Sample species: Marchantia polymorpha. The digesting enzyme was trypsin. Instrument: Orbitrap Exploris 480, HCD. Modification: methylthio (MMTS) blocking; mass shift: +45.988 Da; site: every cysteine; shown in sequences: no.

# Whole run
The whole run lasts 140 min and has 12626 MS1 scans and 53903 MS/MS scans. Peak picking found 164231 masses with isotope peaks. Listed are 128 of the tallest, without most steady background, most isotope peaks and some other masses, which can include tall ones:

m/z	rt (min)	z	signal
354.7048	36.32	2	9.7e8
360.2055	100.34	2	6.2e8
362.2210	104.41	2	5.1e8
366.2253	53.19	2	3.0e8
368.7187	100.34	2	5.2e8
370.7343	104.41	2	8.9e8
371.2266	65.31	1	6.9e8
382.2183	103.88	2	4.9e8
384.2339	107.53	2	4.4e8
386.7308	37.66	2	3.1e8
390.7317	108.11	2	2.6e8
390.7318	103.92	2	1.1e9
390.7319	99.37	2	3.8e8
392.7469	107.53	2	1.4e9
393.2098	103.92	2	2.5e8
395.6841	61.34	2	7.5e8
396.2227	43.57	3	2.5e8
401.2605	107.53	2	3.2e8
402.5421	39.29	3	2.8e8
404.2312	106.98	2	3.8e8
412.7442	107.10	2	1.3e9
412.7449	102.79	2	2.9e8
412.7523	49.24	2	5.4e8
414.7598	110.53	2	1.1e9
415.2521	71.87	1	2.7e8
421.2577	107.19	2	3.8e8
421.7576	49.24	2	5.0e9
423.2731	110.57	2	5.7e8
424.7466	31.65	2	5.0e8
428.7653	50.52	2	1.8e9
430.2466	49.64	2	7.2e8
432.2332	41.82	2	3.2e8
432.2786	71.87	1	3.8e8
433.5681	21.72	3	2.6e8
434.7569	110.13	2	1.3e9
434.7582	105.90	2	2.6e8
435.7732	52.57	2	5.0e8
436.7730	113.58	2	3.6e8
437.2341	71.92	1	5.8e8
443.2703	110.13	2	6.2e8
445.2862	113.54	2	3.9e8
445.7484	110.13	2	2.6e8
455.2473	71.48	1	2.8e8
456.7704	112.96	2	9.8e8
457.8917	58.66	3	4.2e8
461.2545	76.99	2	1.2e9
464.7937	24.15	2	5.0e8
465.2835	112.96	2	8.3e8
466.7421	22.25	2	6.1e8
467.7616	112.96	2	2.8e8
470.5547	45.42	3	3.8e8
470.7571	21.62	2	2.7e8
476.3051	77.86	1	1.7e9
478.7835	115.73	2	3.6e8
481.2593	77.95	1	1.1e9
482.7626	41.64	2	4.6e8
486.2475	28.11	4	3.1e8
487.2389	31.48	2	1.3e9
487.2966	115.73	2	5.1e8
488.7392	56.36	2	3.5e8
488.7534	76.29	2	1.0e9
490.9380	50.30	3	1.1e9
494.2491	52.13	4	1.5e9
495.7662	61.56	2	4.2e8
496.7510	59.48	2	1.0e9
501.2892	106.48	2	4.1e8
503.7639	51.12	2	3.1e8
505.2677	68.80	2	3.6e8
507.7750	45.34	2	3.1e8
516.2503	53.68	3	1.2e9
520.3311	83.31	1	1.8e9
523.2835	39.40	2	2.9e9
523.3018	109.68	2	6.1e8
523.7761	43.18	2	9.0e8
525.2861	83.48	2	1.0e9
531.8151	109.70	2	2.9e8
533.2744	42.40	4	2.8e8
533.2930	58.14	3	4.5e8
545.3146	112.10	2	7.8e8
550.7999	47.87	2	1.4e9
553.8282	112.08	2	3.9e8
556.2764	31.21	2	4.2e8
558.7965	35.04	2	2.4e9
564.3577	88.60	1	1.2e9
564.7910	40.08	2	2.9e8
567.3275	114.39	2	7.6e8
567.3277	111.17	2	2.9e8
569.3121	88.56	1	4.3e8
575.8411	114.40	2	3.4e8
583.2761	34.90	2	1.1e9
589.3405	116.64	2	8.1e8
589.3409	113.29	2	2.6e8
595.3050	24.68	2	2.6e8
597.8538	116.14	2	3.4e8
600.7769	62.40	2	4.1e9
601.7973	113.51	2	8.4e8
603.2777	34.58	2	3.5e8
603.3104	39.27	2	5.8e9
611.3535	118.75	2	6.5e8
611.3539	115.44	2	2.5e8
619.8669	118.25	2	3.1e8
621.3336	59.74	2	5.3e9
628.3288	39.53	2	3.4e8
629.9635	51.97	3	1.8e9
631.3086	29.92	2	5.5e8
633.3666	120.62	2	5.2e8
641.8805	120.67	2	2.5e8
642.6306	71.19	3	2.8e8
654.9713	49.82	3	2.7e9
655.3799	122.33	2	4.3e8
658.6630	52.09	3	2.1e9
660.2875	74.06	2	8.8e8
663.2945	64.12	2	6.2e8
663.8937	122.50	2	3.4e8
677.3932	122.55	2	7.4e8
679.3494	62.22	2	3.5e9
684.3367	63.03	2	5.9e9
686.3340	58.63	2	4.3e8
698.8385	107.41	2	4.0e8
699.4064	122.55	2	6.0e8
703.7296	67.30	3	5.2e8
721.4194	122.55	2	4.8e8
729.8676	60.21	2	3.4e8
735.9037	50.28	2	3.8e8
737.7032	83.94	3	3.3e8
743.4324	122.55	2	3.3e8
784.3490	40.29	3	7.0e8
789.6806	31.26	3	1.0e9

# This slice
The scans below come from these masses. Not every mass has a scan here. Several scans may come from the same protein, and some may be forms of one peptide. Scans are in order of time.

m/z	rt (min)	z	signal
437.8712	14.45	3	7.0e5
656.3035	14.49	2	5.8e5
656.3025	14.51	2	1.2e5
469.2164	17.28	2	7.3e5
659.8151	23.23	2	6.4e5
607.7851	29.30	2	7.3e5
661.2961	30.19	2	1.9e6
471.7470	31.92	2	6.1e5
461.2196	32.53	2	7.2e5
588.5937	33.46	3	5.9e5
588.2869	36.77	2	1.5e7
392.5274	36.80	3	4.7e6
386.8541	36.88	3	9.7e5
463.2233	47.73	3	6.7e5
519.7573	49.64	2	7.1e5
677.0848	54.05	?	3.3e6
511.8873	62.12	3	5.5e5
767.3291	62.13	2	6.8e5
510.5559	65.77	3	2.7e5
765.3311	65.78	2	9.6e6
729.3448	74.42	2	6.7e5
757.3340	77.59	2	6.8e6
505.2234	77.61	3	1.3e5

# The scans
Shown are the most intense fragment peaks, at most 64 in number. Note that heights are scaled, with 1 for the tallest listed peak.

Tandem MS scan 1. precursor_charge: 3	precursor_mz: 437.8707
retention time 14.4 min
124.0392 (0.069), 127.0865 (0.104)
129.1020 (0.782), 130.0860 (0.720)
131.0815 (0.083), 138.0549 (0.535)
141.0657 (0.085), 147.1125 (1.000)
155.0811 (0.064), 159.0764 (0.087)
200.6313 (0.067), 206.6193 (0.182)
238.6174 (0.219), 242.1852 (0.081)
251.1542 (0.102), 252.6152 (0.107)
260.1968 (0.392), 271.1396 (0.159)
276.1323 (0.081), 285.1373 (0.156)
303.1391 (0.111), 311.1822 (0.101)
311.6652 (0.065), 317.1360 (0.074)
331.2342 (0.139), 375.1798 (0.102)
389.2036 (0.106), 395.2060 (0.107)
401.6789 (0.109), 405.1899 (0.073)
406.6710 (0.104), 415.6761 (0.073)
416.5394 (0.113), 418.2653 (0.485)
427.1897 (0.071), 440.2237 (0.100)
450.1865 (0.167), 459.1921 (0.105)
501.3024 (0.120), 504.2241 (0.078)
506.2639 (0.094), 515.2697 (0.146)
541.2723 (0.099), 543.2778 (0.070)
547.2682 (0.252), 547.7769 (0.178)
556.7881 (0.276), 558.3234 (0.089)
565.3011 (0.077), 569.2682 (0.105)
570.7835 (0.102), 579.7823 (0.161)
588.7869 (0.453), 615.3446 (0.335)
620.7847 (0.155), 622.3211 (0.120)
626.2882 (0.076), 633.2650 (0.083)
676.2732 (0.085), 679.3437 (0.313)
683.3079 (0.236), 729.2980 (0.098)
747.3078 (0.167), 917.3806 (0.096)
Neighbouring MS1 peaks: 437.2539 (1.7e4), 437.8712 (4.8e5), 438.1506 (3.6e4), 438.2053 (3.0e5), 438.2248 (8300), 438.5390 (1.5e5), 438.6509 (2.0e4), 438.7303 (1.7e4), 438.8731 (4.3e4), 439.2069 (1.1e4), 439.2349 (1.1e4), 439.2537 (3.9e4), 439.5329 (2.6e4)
Labelled peaks: 129.1020 y1-H2O | 130.0860 y1-NH3 | 147.1125 y1 | 155.0811 b2-CH4SO | 200.6313 y4-H2O 2+ | 242.1852 y2-H2O | 252.6152 b4 2+ | 260.1968 y2 | 311.1822 b3-CH4SO | 311.6652 y6 2+ | 317.1360 b5 2+ | 331.2342 y3 | 375.1798 b3 | 416.5394 precursor-CH4SO 3+ | 418.2653 y4 | 440.2237 b4-CH4SO | 501.3024 y5-CH4SO | 504.2241 b4 | 515.2697 y10-CH4SO 2+ | 547.2682 y10 2+ | 558.3234 y6-CH4SO | 565.3011 y5 | 569.2682 b5-CH4SO | 588.7869 y11-CH4SO 2+ | 615.3446 y7-CH4SO | 620.7847 y11 2+ | 622.3211 y6 | 626.2882 b6-CH4SO | 633.2650 b5 | 679.3437 y7 | 683.3079 b7-CH4SO | 729.2980 b7-H2O | 747.3078 b7 | 917.3806 b9-CH4SO
Match: AM(+15.99)REEGGM(+15.99)SAIK, probability 99%

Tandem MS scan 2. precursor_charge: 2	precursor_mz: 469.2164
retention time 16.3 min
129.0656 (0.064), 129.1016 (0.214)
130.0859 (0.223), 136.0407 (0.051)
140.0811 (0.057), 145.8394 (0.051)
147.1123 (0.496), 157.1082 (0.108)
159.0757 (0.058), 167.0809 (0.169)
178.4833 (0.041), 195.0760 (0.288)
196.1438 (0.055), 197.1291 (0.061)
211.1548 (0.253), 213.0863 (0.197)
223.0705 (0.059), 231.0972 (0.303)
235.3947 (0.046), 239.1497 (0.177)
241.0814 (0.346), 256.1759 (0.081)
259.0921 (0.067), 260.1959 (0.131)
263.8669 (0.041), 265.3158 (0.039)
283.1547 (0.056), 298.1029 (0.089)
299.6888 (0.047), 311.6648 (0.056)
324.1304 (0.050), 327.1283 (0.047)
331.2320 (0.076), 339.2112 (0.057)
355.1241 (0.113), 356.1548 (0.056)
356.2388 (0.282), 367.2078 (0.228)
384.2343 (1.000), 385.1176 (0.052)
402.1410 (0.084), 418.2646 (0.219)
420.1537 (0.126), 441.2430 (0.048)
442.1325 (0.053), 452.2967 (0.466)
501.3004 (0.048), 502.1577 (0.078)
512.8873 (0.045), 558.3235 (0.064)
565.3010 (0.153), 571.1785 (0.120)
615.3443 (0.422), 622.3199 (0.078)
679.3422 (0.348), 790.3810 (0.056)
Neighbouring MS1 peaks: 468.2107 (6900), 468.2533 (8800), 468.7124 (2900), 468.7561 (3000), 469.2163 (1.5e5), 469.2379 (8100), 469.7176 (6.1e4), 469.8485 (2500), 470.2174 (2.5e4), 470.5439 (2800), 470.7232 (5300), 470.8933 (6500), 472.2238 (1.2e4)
Relative to scan 1, this peptide measures about 374.17 Da lighter. Shared peaks include scan 1's y1, y2, y3, y4, y5, y6, y6 2+ and y7. Shifted by that mass: scan 1's b5 to 259.0921 (b2 here).
Labelled peaks: 129.1016 y1-H2O | 130.0859 y1-NH3 | 147.1123 y1 | 231.0972 a2 | 241.0814 b2-H2O | 259.0921 b2 | 260.1959 y2 | 283.1547 y5 2+ | 298.1029 b3-H2O | 311.6648 y6 2+ | 331.2320 y3 | 355.1241 b4-H2O | 418.2646 y4 | 501.3004 y5-CH4SO | 502.1577 b5-H2O | 558.3235 y6-CH4SO | 565.3010 y5 | 615.3443 y7-CH4SO | 622.3199 y6 | 679.3422 y7 | 790.3810 y8-H2O
Match: EEGGM(+15.99)SAIK, probability 99%

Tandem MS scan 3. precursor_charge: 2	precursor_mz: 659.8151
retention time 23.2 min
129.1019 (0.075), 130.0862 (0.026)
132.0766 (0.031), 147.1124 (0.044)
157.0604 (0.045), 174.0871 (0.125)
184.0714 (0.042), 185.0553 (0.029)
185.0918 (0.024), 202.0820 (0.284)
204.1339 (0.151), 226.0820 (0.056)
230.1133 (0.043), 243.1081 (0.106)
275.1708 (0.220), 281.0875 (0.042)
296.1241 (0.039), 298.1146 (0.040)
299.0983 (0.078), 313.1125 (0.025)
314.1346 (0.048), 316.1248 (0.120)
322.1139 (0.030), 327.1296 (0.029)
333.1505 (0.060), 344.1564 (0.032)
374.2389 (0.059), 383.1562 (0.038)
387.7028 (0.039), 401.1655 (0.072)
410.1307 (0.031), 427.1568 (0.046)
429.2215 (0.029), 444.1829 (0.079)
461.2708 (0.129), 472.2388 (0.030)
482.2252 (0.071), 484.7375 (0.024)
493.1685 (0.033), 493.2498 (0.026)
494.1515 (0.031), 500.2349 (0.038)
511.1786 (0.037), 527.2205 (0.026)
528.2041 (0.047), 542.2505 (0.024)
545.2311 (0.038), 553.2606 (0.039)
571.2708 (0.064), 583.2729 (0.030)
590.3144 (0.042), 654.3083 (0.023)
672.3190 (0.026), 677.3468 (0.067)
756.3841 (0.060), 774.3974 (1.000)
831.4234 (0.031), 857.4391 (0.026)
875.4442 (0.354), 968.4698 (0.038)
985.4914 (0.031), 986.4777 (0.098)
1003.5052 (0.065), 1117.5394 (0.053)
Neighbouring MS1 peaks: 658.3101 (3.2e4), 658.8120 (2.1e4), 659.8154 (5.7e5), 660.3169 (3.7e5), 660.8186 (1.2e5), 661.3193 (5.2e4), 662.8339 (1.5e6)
Labelled peaks: 129.1019 y1-H2O | 130.0862 y1-NH3 | 147.1124 y1 | 174.0871 a2 | 184.0714 b2-H2O | 185.0553 b2-NH3 | 185.0918 int(PS) | 202.0820 b2 | 204.1339 y2 | 230.1133 int(QT) | 243.1081 int(NQ) | 275.1708 y3 | 296.1241 int(PSE-H2O) | 298.1146 b3-H2O | 299.0983 b3-NH3 | 314.1346 int(PSE) | 316.1248 b3 | 344.1564 int(NQT) | 374.2389 y4 | 387.7028 y8 2+ | 401.1655 int(PSES) | 427.1568 b4-NH3 | 429.2215 y9-H2O 2+ | 444.1829 b4 | 461.2708 y5 | 493.2498 y10-H2O 2+ | 500.2349 int(PSESV) | 527.2205 b5-H2O | 528.2041 b5-NH3 | 545.2311 b5 | 571.2708 int(PSESVA) | 590.3144 y6 | 677.3468 y7 | 756.3841 y8-H2O | 774.3974 y8 | 857.4391 y9-H2O | 875.4442 y9 | 985.4914 y10-H2O | 986.4777 y10-NH3 | 1003.5052 y10 | 1117.5394 y11
Match: NSNQTPSESVAGK, probability 99%

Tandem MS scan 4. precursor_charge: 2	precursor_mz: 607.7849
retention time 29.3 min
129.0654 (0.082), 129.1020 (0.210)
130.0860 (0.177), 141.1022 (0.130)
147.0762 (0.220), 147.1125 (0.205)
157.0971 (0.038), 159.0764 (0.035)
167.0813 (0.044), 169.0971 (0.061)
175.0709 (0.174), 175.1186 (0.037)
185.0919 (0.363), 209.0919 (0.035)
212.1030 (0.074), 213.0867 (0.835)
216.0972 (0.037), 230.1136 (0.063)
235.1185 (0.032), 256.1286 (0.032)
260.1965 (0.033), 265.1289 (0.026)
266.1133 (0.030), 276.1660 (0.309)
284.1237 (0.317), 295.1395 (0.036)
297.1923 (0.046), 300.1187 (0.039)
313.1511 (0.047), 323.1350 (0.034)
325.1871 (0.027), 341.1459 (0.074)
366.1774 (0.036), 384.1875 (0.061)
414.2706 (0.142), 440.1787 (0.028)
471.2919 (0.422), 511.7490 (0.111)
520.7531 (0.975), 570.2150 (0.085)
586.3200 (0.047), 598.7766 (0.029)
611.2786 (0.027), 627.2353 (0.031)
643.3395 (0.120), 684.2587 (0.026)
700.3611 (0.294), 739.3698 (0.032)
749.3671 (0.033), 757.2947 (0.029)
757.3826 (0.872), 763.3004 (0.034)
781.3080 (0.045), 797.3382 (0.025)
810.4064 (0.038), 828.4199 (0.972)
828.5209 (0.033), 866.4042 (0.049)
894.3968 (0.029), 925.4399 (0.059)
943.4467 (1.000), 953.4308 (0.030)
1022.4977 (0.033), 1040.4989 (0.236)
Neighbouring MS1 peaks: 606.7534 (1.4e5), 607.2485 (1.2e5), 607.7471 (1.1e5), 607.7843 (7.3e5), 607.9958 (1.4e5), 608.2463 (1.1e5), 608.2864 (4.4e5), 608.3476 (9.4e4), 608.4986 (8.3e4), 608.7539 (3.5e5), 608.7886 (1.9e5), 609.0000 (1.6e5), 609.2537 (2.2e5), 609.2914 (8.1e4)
Labelled peaks: 129.0654 int(AG) | 129.1020 y1-H2O | 130.0860 y1-NH3 | 147.0762 a2 | 147.1125 y1 | 157.0971 int(SP-CO) | 167.0813 int(SP-H2O) | 175.0709 b2 | 185.0919 int(SP) | 212.1030 int(GPG) | 213.0867 int(PD) | 260.1965 y2 | 284.1237 int(PDA) | 300.1187 int(SPD) | 325.1871 int(GPGI) | 341.1459 int(PDAG) | 414.2706 y4 | 440.1787 b5-H2O | 471.2919 y5 | 511.7490 y12-H2O 2+ | 520.7531 y12 2+ | 586.3200 y6 | 598.7766 precursor-H2O 2+ | 643.3395 y7 | 700.3611 y8 | 739.3698 y9-H2O | 757.3826 y9 | 810.4064 y10-H2O | 828.4199 y10 | 925.4399 y11-H2O | 943.4467 y11 | 1022.4977 y12-H2O | 1040.4989 y12
Match: SSPDAGGGDGPGIK, probability 99%

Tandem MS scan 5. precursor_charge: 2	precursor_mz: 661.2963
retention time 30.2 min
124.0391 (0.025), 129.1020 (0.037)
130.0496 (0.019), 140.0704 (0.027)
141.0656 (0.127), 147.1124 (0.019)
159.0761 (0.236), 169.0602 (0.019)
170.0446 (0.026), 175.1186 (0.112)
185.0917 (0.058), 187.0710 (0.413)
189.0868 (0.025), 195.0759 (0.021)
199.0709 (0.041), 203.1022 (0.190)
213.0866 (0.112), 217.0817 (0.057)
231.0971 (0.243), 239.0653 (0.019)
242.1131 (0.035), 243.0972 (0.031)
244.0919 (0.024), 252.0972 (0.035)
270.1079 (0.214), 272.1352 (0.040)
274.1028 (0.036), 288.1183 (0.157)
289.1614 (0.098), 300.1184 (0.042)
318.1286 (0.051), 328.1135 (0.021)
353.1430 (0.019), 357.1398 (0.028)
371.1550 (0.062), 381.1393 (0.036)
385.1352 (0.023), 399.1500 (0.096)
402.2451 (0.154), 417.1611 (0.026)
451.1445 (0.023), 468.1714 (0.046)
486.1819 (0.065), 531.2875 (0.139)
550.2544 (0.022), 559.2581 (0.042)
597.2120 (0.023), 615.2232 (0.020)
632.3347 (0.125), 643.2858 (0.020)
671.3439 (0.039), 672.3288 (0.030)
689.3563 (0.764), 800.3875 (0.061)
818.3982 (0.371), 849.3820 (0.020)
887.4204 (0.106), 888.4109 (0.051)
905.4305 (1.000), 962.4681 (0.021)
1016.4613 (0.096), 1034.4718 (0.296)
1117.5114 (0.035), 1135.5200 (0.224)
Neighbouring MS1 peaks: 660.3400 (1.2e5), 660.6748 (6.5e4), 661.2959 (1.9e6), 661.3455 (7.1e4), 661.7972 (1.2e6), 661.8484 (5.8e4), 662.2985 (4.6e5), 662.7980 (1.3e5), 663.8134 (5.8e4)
Labelled peaks: 159.0761 a2 | 169.0602 b2-H2O | 175.1186 y1 | 187.0710 b2 | 189.0868 int(ES-CO) | 199.0709 int(ES-H2O) | 203.1022 int(ET-CO) | 213.0866 int(ET-H2O) | 217.0817 int(ES) | 231.0971 int(ET) | 270.1079 b3-H2O | 272.1352 y2-NH3 | 274.1028 int(SEG) | 288.1183 b3 | 289.1614 y2 | 300.1184 int(TES-H2O) | 318.1286 int(TES) | 399.1500 b4-H2O | 402.2451 y3 | 417.1611 b4 | 486.1819 b5-H2O | 531.2875 y4 | 559.2581 y10-H2O 2+ | 615.2232 b6-H2O | 632.3347 y5 | 671.3439 y6-H2O | 672.3288 y6-NH3 | 689.3563 y6 | 800.3875 y7-H2O | 818.3982 y7 | 887.4204 y8-H2O | 888.4109 y8-NH3 | 905.4305 y8 | 1016.4613 y9-H2O | 1034.4718 y9 | 1117.5114 y10-H2O | 1135.5200 y10
Match: GETESEGTELNR, probability 99%

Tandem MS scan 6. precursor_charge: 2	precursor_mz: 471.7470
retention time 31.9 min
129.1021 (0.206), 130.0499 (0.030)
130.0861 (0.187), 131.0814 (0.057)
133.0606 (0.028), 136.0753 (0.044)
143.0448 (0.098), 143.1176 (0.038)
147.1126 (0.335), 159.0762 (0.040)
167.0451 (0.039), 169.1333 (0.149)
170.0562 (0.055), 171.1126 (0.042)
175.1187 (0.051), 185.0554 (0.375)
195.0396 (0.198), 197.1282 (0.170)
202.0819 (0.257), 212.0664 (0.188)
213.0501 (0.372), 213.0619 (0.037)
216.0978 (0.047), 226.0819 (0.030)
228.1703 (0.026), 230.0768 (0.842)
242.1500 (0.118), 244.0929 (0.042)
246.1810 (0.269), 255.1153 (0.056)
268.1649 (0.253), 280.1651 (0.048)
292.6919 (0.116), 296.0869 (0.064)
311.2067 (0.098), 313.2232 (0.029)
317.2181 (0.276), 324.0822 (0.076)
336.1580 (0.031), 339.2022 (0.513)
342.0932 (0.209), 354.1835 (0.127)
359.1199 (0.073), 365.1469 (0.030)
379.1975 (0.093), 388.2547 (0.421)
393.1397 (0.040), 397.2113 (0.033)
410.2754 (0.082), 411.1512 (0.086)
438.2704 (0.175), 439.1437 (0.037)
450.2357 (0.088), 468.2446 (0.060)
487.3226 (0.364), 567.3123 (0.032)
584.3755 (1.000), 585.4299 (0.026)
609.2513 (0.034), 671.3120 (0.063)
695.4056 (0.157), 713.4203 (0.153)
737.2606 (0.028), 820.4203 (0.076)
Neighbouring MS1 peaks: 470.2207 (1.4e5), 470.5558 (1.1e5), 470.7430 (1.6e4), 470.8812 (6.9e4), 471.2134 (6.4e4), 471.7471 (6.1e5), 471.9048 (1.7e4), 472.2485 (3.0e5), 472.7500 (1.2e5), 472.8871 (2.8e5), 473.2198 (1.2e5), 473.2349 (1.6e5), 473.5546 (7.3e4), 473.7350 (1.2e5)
Labelled peaks: 129.1021 y1-H2O | 130.0861 y1-NH3 | 143.1176 int(VA-CO) | 147.1126 y1 | 169.1333 int(PV-CO) | 171.1126 int(VA) | 197.1282 int(PV) | 202.0819 a2 | 212.0664 b2-H2O | 213.0501 b2-NH3 | 216.0978 int(NE-CO) | 226.0819 int(NE-H2O) | 228.1703 y2-H2O | 230.0768 b2 | 242.1500 int(VAA) | 244.0929 int(NE) | 246.1810 y2 | 268.1649 int(PVA) | 292.6919 y6 2+ | 317.2181 y3 | 339.2022 int(PVAA) | 342.0932 b3-NH3 | 359.1199 b3 | 388.2547 y4 | 438.2704 int(PVAAV) | 439.1437 b4-NH3 | 487.3226 y5 | 584.3755 y6 | 609.2513 b6-NH3 | 695.4056 y7-H2O | 713.4203 y7
Match: DNEPVAAVK, probability 99%

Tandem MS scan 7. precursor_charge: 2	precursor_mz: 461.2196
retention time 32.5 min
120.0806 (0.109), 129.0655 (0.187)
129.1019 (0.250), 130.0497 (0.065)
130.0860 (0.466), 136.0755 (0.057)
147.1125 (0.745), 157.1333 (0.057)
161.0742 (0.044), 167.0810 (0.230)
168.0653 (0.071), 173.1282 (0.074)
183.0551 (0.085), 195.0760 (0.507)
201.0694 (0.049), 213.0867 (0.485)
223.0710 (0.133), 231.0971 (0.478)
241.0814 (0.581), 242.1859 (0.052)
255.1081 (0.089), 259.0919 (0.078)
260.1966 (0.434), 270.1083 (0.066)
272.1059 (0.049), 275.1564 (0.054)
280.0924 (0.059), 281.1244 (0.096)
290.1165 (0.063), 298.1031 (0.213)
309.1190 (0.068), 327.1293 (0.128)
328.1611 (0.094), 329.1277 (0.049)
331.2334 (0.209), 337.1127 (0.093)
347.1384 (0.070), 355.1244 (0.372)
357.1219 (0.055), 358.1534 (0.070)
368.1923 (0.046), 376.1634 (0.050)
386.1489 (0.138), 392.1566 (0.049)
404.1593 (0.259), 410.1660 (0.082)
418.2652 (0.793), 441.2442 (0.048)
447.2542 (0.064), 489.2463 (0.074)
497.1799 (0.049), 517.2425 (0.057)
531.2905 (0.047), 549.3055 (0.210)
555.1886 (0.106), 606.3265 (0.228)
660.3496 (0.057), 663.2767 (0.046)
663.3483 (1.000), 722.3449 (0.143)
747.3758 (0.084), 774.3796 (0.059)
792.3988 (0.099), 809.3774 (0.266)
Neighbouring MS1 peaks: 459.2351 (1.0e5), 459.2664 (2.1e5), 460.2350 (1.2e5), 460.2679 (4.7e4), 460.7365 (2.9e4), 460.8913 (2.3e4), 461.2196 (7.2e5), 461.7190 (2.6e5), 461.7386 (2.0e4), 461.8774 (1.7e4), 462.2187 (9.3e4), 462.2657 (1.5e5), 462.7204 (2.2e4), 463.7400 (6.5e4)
Relative to scan 2, this peptide measures about 15.99 Da lighter. Recurring here: scan 2's b2, y1, y2, y3 and y4. Shifted by that mass, divided by the ion's charge: scan 2's y5 to 549.3055, y5 2+ to 275.1564, y6 to 606.3265, y7 to 663.3483.
Labelled peaks: 129.1019 y1-H2O | 130.0860 y1-NH3 | 147.1125 y1 | 231.0971 a2 | 241.0814 b2-H2O | 242.1859 y2-H2O | 259.0919 b2 | 260.1966 y2 | 272.1059 int(MSA-H2O) | 275.1564 y5 2+ | 290.1165 int(MSA) | 298.1031 b3-H2O | 331.2334 y3 | 347.1384 int(GMSA) | 355.1244 b4-H2O | 418.2652 y4 | 531.2905 y5-H2O | 549.3055 y5 | 606.3265 y6 | 663.3483 y7 | 774.3796 y8-H2O
Match: EEGGMSAIK, probability 99%

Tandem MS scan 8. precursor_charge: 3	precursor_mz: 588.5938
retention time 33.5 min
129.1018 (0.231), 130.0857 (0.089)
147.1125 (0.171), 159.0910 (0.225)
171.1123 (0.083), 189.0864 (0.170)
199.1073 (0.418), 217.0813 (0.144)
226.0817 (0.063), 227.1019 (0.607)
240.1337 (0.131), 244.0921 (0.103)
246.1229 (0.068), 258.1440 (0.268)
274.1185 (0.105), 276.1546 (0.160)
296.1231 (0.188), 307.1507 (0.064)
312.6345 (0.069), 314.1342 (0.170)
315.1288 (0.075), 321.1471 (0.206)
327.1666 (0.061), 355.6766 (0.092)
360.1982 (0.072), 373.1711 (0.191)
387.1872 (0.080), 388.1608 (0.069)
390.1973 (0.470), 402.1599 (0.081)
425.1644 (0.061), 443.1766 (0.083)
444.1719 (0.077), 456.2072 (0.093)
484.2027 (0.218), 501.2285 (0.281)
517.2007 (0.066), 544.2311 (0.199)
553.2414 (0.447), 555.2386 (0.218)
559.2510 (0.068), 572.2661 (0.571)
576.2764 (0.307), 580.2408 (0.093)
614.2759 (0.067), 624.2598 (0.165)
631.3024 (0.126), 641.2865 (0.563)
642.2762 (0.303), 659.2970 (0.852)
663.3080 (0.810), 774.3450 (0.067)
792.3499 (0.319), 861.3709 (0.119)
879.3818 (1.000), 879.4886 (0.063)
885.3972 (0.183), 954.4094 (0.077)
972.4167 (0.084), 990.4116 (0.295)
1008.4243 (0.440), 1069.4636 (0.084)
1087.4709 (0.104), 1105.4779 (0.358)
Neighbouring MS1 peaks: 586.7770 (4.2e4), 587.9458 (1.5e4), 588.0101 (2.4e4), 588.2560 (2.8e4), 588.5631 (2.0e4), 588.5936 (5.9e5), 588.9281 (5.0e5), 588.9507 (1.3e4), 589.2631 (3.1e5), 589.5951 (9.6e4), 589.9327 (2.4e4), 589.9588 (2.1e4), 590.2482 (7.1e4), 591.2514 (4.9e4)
Labelled peaks: 129.1018 y1-H2O | 130.0857 y1-NH3 | 147.1125 y1 | 159.0910 immonium W | 189.0864 int(ES-CO) | 199.1073 int(PE-CO) | 217.0813 int(ES) | 226.0817 int(EN-H2O) | 227.1019 int(PE) | 240.1337 b2-H2O | 244.0921 int(EN) | 246.1229 int(SW-CO) | 258.1440 b2 | 274.1185 int(SW) | 276.1546 y2 | 296.1231 int(SPE-H2O) | 314.1342 int(SPE) | 315.1288 int(ENA) | 321.1471 b6-H2O 2+ | 373.1711 y3-NH3 | 387.1872 b3 | 388.1608 int(SWN) | 390.1973 y3 | 402.1599 int(ENAS) | 443.1766 int(PESE) | 444.1719 int(EENA) | 484.2027 b4-NH3 | 501.2285 b4 | 517.2007 int(ESWN) | 544.2311 y9-H2O 2+ | 553.2414 y9 2+ | 555.2386 b5-NH3 | 559.2510 y4-NH3 | 572.2661 b5 | 576.2764 y4 | 631.3024 a6 | 641.2865 b6-H2O | 642.2762 b6-NH3 | 659.2970 b6 | 663.3080 y5 | 774.3450 y6-H2O | 792.3499 y6 | 861.3709 y7-H2O | 879.3818 y7 | 885.3972 b8 | 954.4094 b9-H2O | 972.4167 b9 | 990.4116 y8-H2O | 1008.4243 y8 | 1087.4709 y9-H2O | 1105.4779 y9
Match: KEENASPESESWNEK, probability 99%

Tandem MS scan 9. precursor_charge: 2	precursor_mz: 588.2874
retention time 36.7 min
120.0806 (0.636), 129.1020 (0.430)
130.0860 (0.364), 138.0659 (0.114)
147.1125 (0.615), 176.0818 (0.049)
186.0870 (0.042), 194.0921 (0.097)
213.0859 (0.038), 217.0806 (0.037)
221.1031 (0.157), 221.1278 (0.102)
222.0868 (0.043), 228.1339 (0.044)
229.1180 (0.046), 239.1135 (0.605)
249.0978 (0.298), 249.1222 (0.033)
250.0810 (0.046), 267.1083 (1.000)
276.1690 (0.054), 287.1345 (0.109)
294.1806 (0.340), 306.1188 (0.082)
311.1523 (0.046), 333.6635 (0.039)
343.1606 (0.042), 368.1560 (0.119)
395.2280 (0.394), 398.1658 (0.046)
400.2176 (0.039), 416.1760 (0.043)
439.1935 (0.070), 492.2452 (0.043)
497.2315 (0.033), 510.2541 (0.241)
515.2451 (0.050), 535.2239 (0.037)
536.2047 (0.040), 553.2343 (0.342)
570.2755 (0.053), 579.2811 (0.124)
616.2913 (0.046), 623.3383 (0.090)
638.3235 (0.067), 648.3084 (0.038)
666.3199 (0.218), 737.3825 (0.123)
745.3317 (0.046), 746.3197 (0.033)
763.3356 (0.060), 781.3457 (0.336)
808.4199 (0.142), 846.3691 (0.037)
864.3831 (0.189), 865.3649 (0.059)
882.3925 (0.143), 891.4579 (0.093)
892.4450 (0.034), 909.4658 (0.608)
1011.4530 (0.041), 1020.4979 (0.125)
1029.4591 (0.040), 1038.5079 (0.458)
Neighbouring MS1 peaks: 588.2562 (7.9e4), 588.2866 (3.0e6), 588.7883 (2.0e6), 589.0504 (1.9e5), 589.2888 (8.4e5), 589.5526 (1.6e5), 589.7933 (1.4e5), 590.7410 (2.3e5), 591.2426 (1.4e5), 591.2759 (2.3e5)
Labelled peaks: 120.0806 immonium F | 129.1020 y1-H2O | 130.0860 y1-NH3 | 147.1125 y1 | 186.0870 int(AN) | 217.0806 int(DT) | 221.1278 int(TF-CO) | 228.1339 int(NI) | 229.1180 int(ID) | 239.1135 a2 | 249.0978 b2-H2O | 249.1222 int(TF) | 267.1083 b2 | 276.1690 y2-H2O | 287.1345 int(TAN) | 294.1806 y2 | 333.6635 b6 2+ | 343.1606 int(NID) | 368.1560 b3 | 395.2280 y3 | 400.2176 int(TANI) | 416.1760 int(ETAN) | 439.1935 b4 | 492.2452 y4-H2O | 510.2541 y4 | 535.2239 b5-H2O | 536.2047 b5-NH3 | 553.2343 b5 | 579.2811 precursor-H2O 2+ | 623.3383 y5 | 638.3235 a6 | 648.3084 b6-H2O | 666.3199 b6 | 737.3825 y6 | 763.3356 b7-H2O | 781.3457 b7 | 808.4199 y7 | 864.3831 b8-H2O | 865.3649 b8-NH3 | 882.3925 b8 | 891.4579 y8-H2O | 892.4450 y8-NH3 | 909.4658 y8 | 1011.4530 b9-H2O | 1020.4979 y9-H2O | 1029.4591 b9 | 1038.5079 y9
Match: HETANIDTFK, probability 99%

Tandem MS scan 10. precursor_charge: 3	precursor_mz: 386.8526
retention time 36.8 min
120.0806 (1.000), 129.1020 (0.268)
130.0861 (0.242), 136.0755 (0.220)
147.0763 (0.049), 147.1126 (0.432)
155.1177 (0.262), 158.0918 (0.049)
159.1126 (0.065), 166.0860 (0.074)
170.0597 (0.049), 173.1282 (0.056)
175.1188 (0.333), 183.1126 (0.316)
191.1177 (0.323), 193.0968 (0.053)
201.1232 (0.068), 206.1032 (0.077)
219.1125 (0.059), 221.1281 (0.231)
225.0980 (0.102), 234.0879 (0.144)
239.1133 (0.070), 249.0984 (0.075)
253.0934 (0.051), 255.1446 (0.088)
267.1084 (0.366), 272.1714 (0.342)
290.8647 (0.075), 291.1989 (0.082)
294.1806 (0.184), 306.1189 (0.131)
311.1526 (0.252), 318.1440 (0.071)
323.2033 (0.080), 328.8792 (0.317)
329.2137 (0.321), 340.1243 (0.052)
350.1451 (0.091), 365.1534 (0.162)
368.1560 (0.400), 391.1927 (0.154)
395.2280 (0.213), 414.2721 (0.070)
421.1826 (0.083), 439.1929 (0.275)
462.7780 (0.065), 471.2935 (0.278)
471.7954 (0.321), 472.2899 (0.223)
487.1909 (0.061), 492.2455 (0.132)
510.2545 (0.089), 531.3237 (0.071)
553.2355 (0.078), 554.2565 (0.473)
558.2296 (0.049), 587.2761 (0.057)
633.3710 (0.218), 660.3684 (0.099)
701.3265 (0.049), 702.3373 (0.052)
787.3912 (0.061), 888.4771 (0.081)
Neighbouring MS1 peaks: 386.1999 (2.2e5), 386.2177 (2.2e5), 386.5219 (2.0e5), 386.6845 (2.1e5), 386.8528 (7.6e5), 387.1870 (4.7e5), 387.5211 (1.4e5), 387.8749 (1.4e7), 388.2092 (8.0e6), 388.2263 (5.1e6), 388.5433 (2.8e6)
Against scan 9, this peptide measures about 17.02 Da lighter. Recurring here: scan 9's b2, b3, b4, y1, y2, y3 and y4.
Labelled peaks: 120.0806 immonium F | 129.1020 y1-H2O | 130.0861 y1-NH3 | 147.1126 y1 | 239.1133 a2 | 249.0984 b2-H2O | 267.1084 b2 | 294.1806 y2 | 350.1451 b3-H2O | 368.1560 b3 | 395.2280 y3 | 421.1826 b4-H2O | 439.1929 b4 | 492.2455 y4-H2O | 510.2545 y4
Match: HETAN(-17.03)IDTFK, probability 50%

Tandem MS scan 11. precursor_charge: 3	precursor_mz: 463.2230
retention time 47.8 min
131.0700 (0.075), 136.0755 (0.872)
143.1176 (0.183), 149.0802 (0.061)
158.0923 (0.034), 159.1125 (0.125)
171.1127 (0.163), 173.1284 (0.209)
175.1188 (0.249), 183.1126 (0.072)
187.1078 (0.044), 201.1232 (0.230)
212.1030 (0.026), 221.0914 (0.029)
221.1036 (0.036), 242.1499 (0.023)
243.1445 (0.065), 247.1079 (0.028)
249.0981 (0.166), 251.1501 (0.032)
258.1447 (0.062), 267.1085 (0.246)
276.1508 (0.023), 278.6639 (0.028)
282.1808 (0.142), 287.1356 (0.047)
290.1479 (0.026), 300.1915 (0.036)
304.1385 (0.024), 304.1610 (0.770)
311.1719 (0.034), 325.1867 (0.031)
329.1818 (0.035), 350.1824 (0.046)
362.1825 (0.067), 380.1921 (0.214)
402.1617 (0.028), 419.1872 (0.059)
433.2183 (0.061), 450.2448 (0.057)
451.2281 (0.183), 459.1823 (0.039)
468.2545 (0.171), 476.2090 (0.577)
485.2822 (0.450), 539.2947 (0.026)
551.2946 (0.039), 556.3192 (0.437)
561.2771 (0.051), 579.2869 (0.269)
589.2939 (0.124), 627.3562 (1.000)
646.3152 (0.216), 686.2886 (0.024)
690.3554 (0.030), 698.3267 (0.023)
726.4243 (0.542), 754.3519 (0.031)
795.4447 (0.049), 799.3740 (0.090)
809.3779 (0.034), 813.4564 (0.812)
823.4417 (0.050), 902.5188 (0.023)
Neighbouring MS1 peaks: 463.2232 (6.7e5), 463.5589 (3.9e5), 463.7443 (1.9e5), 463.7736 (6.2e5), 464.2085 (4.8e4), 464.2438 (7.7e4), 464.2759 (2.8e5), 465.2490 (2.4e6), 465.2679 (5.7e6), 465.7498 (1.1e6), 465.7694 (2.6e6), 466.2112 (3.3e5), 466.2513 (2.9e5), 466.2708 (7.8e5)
Labelled peaks: 136.0755 immonium Y | 143.1176 int(GL-CO) | 158.0923 y1-NH3 | 171.1127 int(GL) | 175.1188 y1 | 221.0914 int(YG) | 249.0981 b2-H2O | 251.1501 int(HI) | 267.1085 b2 | 287.1356 y2-NH3 | 290.1479 b5 2+ | 304.1610 y2 | 362.1825 b3-H2O | 380.1921 b3 | 402.1617 y3-NH3 | 419.1872 y3 | 433.2183 b4-H2O | 450.2448 int(HIAQ) | 451.2281 b4 | 459.1823 y4-NH3 | 476.2090 y4 | 551.2946 a5 | 561.2771 y10 2+ | 579.2869 b5 | 589.2939 y5 | 646.3152 y6 | 799.3740 b7 | 809.3779 y7
Match: EHIAQYGLGN(+0.98)ER, probability 99%

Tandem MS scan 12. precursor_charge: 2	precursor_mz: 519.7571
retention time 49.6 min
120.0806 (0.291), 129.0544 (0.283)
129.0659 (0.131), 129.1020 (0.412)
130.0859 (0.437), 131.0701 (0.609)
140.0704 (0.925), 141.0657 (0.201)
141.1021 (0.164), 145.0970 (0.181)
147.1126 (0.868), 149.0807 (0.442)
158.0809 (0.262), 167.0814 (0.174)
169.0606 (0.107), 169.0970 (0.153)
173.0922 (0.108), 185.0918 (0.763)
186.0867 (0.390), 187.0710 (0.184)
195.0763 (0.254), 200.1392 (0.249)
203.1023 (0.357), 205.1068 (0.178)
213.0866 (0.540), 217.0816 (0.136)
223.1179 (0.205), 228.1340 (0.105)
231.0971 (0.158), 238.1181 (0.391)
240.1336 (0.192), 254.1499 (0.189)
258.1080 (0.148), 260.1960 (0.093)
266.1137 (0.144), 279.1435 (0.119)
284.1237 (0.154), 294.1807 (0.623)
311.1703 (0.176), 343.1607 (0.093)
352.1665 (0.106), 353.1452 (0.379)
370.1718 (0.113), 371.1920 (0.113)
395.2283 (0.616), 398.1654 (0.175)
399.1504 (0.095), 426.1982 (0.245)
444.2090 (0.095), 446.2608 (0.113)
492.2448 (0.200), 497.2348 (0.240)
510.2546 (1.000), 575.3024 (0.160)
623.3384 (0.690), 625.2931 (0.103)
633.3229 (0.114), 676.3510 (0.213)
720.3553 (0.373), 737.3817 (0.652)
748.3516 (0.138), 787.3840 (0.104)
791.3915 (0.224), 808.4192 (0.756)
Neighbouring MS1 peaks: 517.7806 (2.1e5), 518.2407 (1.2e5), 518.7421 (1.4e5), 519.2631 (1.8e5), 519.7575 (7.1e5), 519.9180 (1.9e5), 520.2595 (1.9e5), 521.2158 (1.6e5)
Compared with scan 9, the neutral mass is about 137.06 Da lighter. The peaks in common include scan 9's y1, y2, y3, y4, y5, y6 and y7. Moved by the same mass: scan 9's b3 to 231.0971 (b2 here).
Labelled peaks: 120.0806 immonium F | 129.1020 y1-H2O | 130.0859 y1-NH3 | 145.0970 int(TA-CO) | 147.1126 y1 | 173.0922 int(TA) | 186.0867 int(AN) | 200.1392 int(NI-CO) | 203.1023 a2 | 213.0866 b2-H2O | 217.0816 int(DT) | 228.1340 int(NI) | 231.0971 b2 | 284.1237 b3-H2O | 294.1807 y2 | 343.1607 int(NID) | 395.2283 y3 | 398.1654 b4-H2O | 399.1504 b4-NH3 | 444.2090 int(NIDT) | 492.2448 y4-H2O | 510.2546 y4 | 623.3384 y5 | 720.3553 y6-NH3 | 737.3817 y6 | 791.3915 y7-NH3 | 808.4192 y7
Match: ETANIDTFK, probability 99%

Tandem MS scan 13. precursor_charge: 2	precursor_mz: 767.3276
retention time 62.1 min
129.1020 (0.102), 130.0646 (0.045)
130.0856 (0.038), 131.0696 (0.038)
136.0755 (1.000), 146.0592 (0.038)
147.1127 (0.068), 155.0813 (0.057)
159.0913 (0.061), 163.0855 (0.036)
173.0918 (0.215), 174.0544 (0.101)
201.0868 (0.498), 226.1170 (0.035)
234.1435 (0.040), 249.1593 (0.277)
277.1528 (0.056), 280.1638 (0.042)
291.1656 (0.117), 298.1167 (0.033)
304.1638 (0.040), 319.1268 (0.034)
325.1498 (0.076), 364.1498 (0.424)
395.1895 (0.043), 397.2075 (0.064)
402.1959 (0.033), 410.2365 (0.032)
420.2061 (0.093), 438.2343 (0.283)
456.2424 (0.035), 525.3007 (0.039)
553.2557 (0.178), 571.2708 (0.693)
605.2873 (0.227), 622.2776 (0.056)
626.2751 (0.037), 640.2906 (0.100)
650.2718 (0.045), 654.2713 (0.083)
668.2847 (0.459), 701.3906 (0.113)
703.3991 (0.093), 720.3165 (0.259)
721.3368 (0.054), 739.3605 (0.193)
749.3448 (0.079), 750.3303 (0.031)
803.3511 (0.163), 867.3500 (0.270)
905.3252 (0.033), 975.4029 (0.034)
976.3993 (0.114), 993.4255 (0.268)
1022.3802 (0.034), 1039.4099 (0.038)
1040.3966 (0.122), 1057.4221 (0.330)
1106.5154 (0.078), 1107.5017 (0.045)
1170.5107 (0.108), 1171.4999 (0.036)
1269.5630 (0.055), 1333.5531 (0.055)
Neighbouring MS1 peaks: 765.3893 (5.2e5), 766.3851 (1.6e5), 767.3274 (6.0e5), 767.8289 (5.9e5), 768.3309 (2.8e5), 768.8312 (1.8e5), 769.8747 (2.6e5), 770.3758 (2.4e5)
Labelled peaks: 129.1020 y1-H2O | 130.0856 y1-NH3 | 136.0755 immonium Y | 147.1127 y1 | 159.0913 immonium W | 173.0918 a2 | 201.0868 b2 | 234.1435 y2 | 249.1593 int(YI-CO) | 277.1528 int(YI) | 291.1656 y3 | 304.1638 int(IW(+3.99)) | 364.1498 b3 | 402.1959 y4-H2O | 420.2061 y4 | 605.2873 y6 | 720.3165 y7 | 803.3511 y8-CH4SO | 867.3500 y8 | 993.4255 y9-CH4SO | 1039.4099 y9-H2O | 1040.3966 y9-NH3 | 1057.4221 y9 | 1106.5154 y10-CH4SO | 1170.5107 y10
Match: AEYIW(+3.99)M(+15.99)DGQEGSK, probability 90%

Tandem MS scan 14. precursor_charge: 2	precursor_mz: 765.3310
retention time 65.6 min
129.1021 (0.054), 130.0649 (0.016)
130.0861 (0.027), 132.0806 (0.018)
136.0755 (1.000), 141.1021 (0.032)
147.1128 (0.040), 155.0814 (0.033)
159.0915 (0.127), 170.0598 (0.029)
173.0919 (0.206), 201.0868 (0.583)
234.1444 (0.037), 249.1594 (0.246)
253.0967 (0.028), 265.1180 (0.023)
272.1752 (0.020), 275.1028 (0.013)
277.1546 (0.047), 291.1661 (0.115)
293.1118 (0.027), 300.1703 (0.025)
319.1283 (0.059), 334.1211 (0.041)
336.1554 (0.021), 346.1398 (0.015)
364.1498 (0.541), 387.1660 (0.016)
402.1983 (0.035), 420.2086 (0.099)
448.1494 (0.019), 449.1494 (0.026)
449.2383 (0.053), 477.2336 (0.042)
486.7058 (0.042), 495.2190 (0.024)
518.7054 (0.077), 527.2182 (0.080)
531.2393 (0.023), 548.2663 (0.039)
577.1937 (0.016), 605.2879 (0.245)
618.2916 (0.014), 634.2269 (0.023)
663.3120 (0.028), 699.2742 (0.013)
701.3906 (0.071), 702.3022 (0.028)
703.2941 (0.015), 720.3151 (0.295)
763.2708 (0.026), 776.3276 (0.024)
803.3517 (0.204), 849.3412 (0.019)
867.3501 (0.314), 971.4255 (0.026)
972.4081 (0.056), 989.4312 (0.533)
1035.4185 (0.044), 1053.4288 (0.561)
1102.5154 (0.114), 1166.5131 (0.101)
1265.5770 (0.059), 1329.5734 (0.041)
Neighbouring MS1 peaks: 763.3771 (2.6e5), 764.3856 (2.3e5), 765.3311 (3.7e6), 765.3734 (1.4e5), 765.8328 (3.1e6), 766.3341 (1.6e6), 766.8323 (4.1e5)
Relative to scan 13, this peptide measures about 3.99 Da lighter. Recurring here: that scan's b3, y1, y2, y3, y4, y6, y7 and y8. Moved by the same mass: that scan's y9 to 1053.4288, y10 to 1166.5131.
Labelled peaks: 129.1021 y1-H2O | 130.0861 y1-NH3 | 136.0755 immonium Y | 147.1128 y1 | 159.0915 immonium W | 173.0919 a2 | 201.0868 b2 | 234.1444 y2 | 249.1594 int(YI-CO) | 265.1180 int(EY-CO) | 272.1752 int(IW-CO) | 275.1028 int(EY-H2O) | 277.1546 int(YI) | 291.1661 y3 | 293.1118 int(EY) | 300.1703 int(IW) | 334.1211 int(WM(+15.99)) | 336.1554 a3 | 346.1398 b3-H2O | 364.1498 b3 | 402.1983 y4-H2O | 420.2086 y4 | 448.1494 int(M(+15.99)DGQ) | 449.1494 int(WM(+15.99)D) | 449.2383 a4 | 477.2336 b4 | 495.2190 y9-CH4SO 2+ | 518.7054 y9-NH3 2+ | 527.2182 y9 2+ | 531.2393 y5-NH3 | 548.2663 y5 | 605.2879 y6 | 663.3120 b5 | 702.3022 y7-H2O | 703.2941 y7-NH3 | 720.3151 y7 | 803.3517 y8-CH4SO | 849.3412 y8-H2O | 867.3501 y8 | 989.4312 y9-CH4SO | 1035.4185 y9-H2O | 1053.4288 y9 | 1102.5154 y10-CH4SO | 1166.5131 y10 | 1265.5770 y11-CH4SO | 1329.5734 y11
Match: AEYIWM(+15.99)DGQEGSK, probability 99%

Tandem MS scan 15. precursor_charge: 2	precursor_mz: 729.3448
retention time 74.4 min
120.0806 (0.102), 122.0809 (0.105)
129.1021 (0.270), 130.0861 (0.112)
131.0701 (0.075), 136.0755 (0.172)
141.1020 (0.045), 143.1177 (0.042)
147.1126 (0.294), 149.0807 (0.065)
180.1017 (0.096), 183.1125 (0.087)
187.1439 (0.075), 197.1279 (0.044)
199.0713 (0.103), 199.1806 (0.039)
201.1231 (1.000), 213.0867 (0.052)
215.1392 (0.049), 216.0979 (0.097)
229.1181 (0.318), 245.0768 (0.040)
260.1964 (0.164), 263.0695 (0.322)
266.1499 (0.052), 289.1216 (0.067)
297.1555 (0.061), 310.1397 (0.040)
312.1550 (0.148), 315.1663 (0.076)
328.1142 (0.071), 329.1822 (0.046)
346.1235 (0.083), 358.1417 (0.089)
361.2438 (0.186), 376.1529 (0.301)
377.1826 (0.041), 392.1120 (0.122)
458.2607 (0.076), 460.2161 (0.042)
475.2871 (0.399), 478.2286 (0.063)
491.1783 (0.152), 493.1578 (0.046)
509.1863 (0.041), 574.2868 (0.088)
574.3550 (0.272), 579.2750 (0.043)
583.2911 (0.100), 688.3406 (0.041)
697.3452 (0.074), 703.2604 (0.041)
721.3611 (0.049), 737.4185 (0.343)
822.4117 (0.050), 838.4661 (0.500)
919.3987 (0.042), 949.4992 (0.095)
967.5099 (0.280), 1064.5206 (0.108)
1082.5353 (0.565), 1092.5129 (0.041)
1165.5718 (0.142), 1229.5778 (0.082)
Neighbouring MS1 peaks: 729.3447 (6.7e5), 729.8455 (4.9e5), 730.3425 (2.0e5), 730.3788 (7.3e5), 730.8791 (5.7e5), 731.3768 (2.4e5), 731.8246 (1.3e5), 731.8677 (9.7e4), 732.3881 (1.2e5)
Labelled peaks: 129.1021 y1-H2O | 130.0861 y1-NH3 | 136.0755 immonium Y | 147.1126 y1 | 187.1439 int(TL-CO) | 197.1279 int(TL-H2O) | 201.1231 a2 | 215.1392 int(TL) | 216.0979 int(NT) | 229.1181 b2 | 245.0768 int(DE) | 260.1964 y2 | 263.0695 int(M(+15.99)D) | 297.1555 int(VNT-H2O) | 312.1550 b3-CH4SO | 315.1663 int(VNT) | 328.1142 int(DET-H2O) | 329.1822 int(NTL) | 346.1235 int(DET) | 358.1417 b3-H2O | 361.2438 y3 | 376.1529 b3 | 377.1826 int(YVN) | 392.1120 int(M(+15.99)DE) | 458.2607 y4-NH3 | 475.2871 y4 | 478.2286 int(TYVN) | 491.1783 b4 | 493.1578 int(M(+15.99)DET) | 509.1863 int(DETY) | 574.3550 y5 | 697.3452 precursor-CH4SO 2+ | 703.2604 b6-H2O | 737.4185 y6 | 838.4661 y7 | 919.3987 b8-CH4SO | 949.4992 y8-H2O | 967.5099 y8 | 1064.5206 y9-H2O | 1082.5353 y9 | 1165.5718 y10-CH4SO | 1229.5778 y10
Match: DLM(+15.99)DETYVNTLK, probability 99%

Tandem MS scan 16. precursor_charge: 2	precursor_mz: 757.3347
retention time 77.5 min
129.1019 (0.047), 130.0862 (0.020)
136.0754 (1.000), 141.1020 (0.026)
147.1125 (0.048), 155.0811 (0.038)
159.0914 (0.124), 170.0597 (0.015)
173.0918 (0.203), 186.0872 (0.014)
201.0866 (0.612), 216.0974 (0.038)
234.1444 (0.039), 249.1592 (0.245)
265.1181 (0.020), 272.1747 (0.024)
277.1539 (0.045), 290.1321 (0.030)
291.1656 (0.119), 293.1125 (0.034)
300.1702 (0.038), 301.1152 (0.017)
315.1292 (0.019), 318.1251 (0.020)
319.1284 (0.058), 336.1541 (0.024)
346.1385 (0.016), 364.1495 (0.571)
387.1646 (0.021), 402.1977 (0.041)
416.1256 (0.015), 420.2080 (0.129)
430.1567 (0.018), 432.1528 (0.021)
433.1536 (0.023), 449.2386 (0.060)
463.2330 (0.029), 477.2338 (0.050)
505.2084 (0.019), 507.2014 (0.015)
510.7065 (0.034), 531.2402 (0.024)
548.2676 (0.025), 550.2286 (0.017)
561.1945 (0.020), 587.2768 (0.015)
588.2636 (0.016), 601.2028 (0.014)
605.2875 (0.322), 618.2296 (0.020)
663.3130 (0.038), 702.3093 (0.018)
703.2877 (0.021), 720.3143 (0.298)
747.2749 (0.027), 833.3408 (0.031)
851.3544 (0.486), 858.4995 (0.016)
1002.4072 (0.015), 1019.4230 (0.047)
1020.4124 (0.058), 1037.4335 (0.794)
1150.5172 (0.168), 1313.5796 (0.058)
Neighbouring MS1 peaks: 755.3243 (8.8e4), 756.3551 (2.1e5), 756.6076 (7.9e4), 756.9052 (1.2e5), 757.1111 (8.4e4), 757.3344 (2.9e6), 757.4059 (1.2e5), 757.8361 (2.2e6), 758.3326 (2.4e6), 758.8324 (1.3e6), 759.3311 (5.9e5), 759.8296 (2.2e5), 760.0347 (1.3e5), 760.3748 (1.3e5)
Against scan 14, the neutral mass is about 15.99 Da lighter. Recurring here: that scan's b5, y1, y2, y3, y4, y5, y6 and y7. Shifted by that mass: scan 14's y8 to 851.3544, y9 to 1037.4335, y10 to 1150.5172, y11 to 1313.5796.
Labelled peaks: 129.1019 y1-H2O | 130.0862 y1-NH3 | 136.0754 immonium Y | 147.1125 y1 | 159.0914 immonium W | 173.0918 a2 | 186.0872 int(GQ) | 201.0866 b2 | 234.1444 y2 | 249.1592 int(YI-CO) | 265.1181 int(EY-CO) | 272.1747 int(IW-CO) | 277.1539 int(YI) | 290.1321 int(WM-CO) | 291.1656 y3 | 293.1125 int(EY) | 300.1702 int(IW) | 301.1152 int(DGQ) | 315.1292 int(GQE) | 318.1251 int(WM) | 336.1541 a3 | 346.1385 b3-H2O | 364.1495 b3 | 402.1977 y4-H2O | 420.2080 y4 | 430.1567 int(DGQE) | 432.1528 int(MDGQ) | 433.1536 int(WMD) | 449.2386 a4 | 463.2330 int(YIW) | 477.2338 b4 | 510.7065 y9-NH3 2+ | 531.2402 y5-NH3 | 548.2676 y5 | 587.2768 y6-H2O | 588.2636 y6-NH3 | 605.2875 y6 | 663.3130 b5 | 702.3093 y7-H2O | 703.2877 y7-NH3 | 720.3143 y7 | 833.3408 y8-H2O | 851.3544 y8 | 1019.4230 y9-H2O | 1020.4124 y9-NH3 | 1037.4335 y9 | 1150.5172 y10 | 1313.5796 y11
Match: AEYIWMDGQEGSK, probability 99%

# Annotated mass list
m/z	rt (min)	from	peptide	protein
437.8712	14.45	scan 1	AM(+15.99)REEGGM(+15.99)SAIK	Glutamine synthetase (A0AAF6ATS9)
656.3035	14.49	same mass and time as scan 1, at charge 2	AM(+15.99)REEGGM(+15.99)SAIK	Glutamine synthetase (A0AAF6ATS9)
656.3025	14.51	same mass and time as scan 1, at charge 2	AM(+15.99)REEGGM(+15.99)SAIK	Glutamine synthetase (A0AAF6ATS9)
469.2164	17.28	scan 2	EEGGM(+15.99)SAIK	Glutamine synthetase (A0AAF6ATS9)
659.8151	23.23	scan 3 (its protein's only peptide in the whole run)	NSNQTPSESVAGK	RRM domain-containing protein (A0A176WBG2) (rests on one peptide)
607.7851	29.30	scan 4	SSPDAGGGDGPGIK	Uncharacterized protein (A0A176WL39)
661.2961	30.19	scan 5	GETESEGTELNR	Uncharacterized protein (A0AAF6BMW8)
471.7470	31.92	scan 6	DNEPVAAVK	Uncharacterized protein (A0A176W0C5)
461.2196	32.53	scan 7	EEGGMSAIK	Glutamine synthetase (A0AAF6ATS9)
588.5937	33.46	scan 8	KEENASPESESWNEK	Uncharacterized protein (A0A176WL39)
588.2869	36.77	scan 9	HETANIDTFK	Glutamine synthetase (A0AAF6ATS9)
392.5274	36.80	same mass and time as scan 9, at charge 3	HETANIDTFK	Glutamine synthetase (A0AAF6ATS9)
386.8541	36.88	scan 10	HETAN(-17.03)IDTFK (uncertain)	Glutamine synthetase (A0AAF6ATS9), if the peptide is right
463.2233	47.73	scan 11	EHIAQYGLGN(+0.98)ER	Glutamine synthetase (A0AAF6ATS9)
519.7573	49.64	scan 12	ETANIDTFK	Glutamine synthetase (A0AAF6ATS9)
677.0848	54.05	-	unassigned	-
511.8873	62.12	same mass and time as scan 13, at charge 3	AEYIW(+3.99)M(+15.99)DGQEGSK	Glutamine synthetase (A0AAF6ATS9)
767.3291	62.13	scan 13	AEYIW(+3.99)M(+15.99)DGQEGSK	Glutamine synthetase (A0AAF6ATS9)
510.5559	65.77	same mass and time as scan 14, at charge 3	AEYIWM(+15.99)DGQEGSK	Glutamine synthetase (A0AAF6ATS9)
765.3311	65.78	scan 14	AEYIWM(+15.99)DGQEGSK	Glutamine synthetase (A0AAF6ATS9)
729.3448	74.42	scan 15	DLM(+15.99)DETYVNTLK	Uncharacterized protein (A0AAF6BMW8)
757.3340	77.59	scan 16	AEYIWMDGQEGSK	Glutamine synthetase (A0AAF6ATS9)
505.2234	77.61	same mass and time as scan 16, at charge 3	AEYIWMDGQEGSK	Glutamine synthetase (A0AAF6ATS9)

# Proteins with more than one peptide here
- Scans 1, 2, 7, 9, 11, 12, 13, 14 and 16: 6 peptides of Glutamine synthetase (Mp_1g24330, A0AAF6ATS9). These scans cover residues 91-103, 332-343, 355-366 and 372-381 of its 430 residues. Scan 10 may belong here too.
- Scans 4 and 8: 2 peptides of Uncharacterized protein (AXG93_3037s1010, A0A176WL39). These scans cover residues 635-649 and 782-795 of its 1090 residues.
- Scans 5 and 15: 2 peptides of Uncharacterized protein (Mp_6g02820, A0AAF6BMW8). These scans cover residues 150-161 and 761-772 of its 931 residues.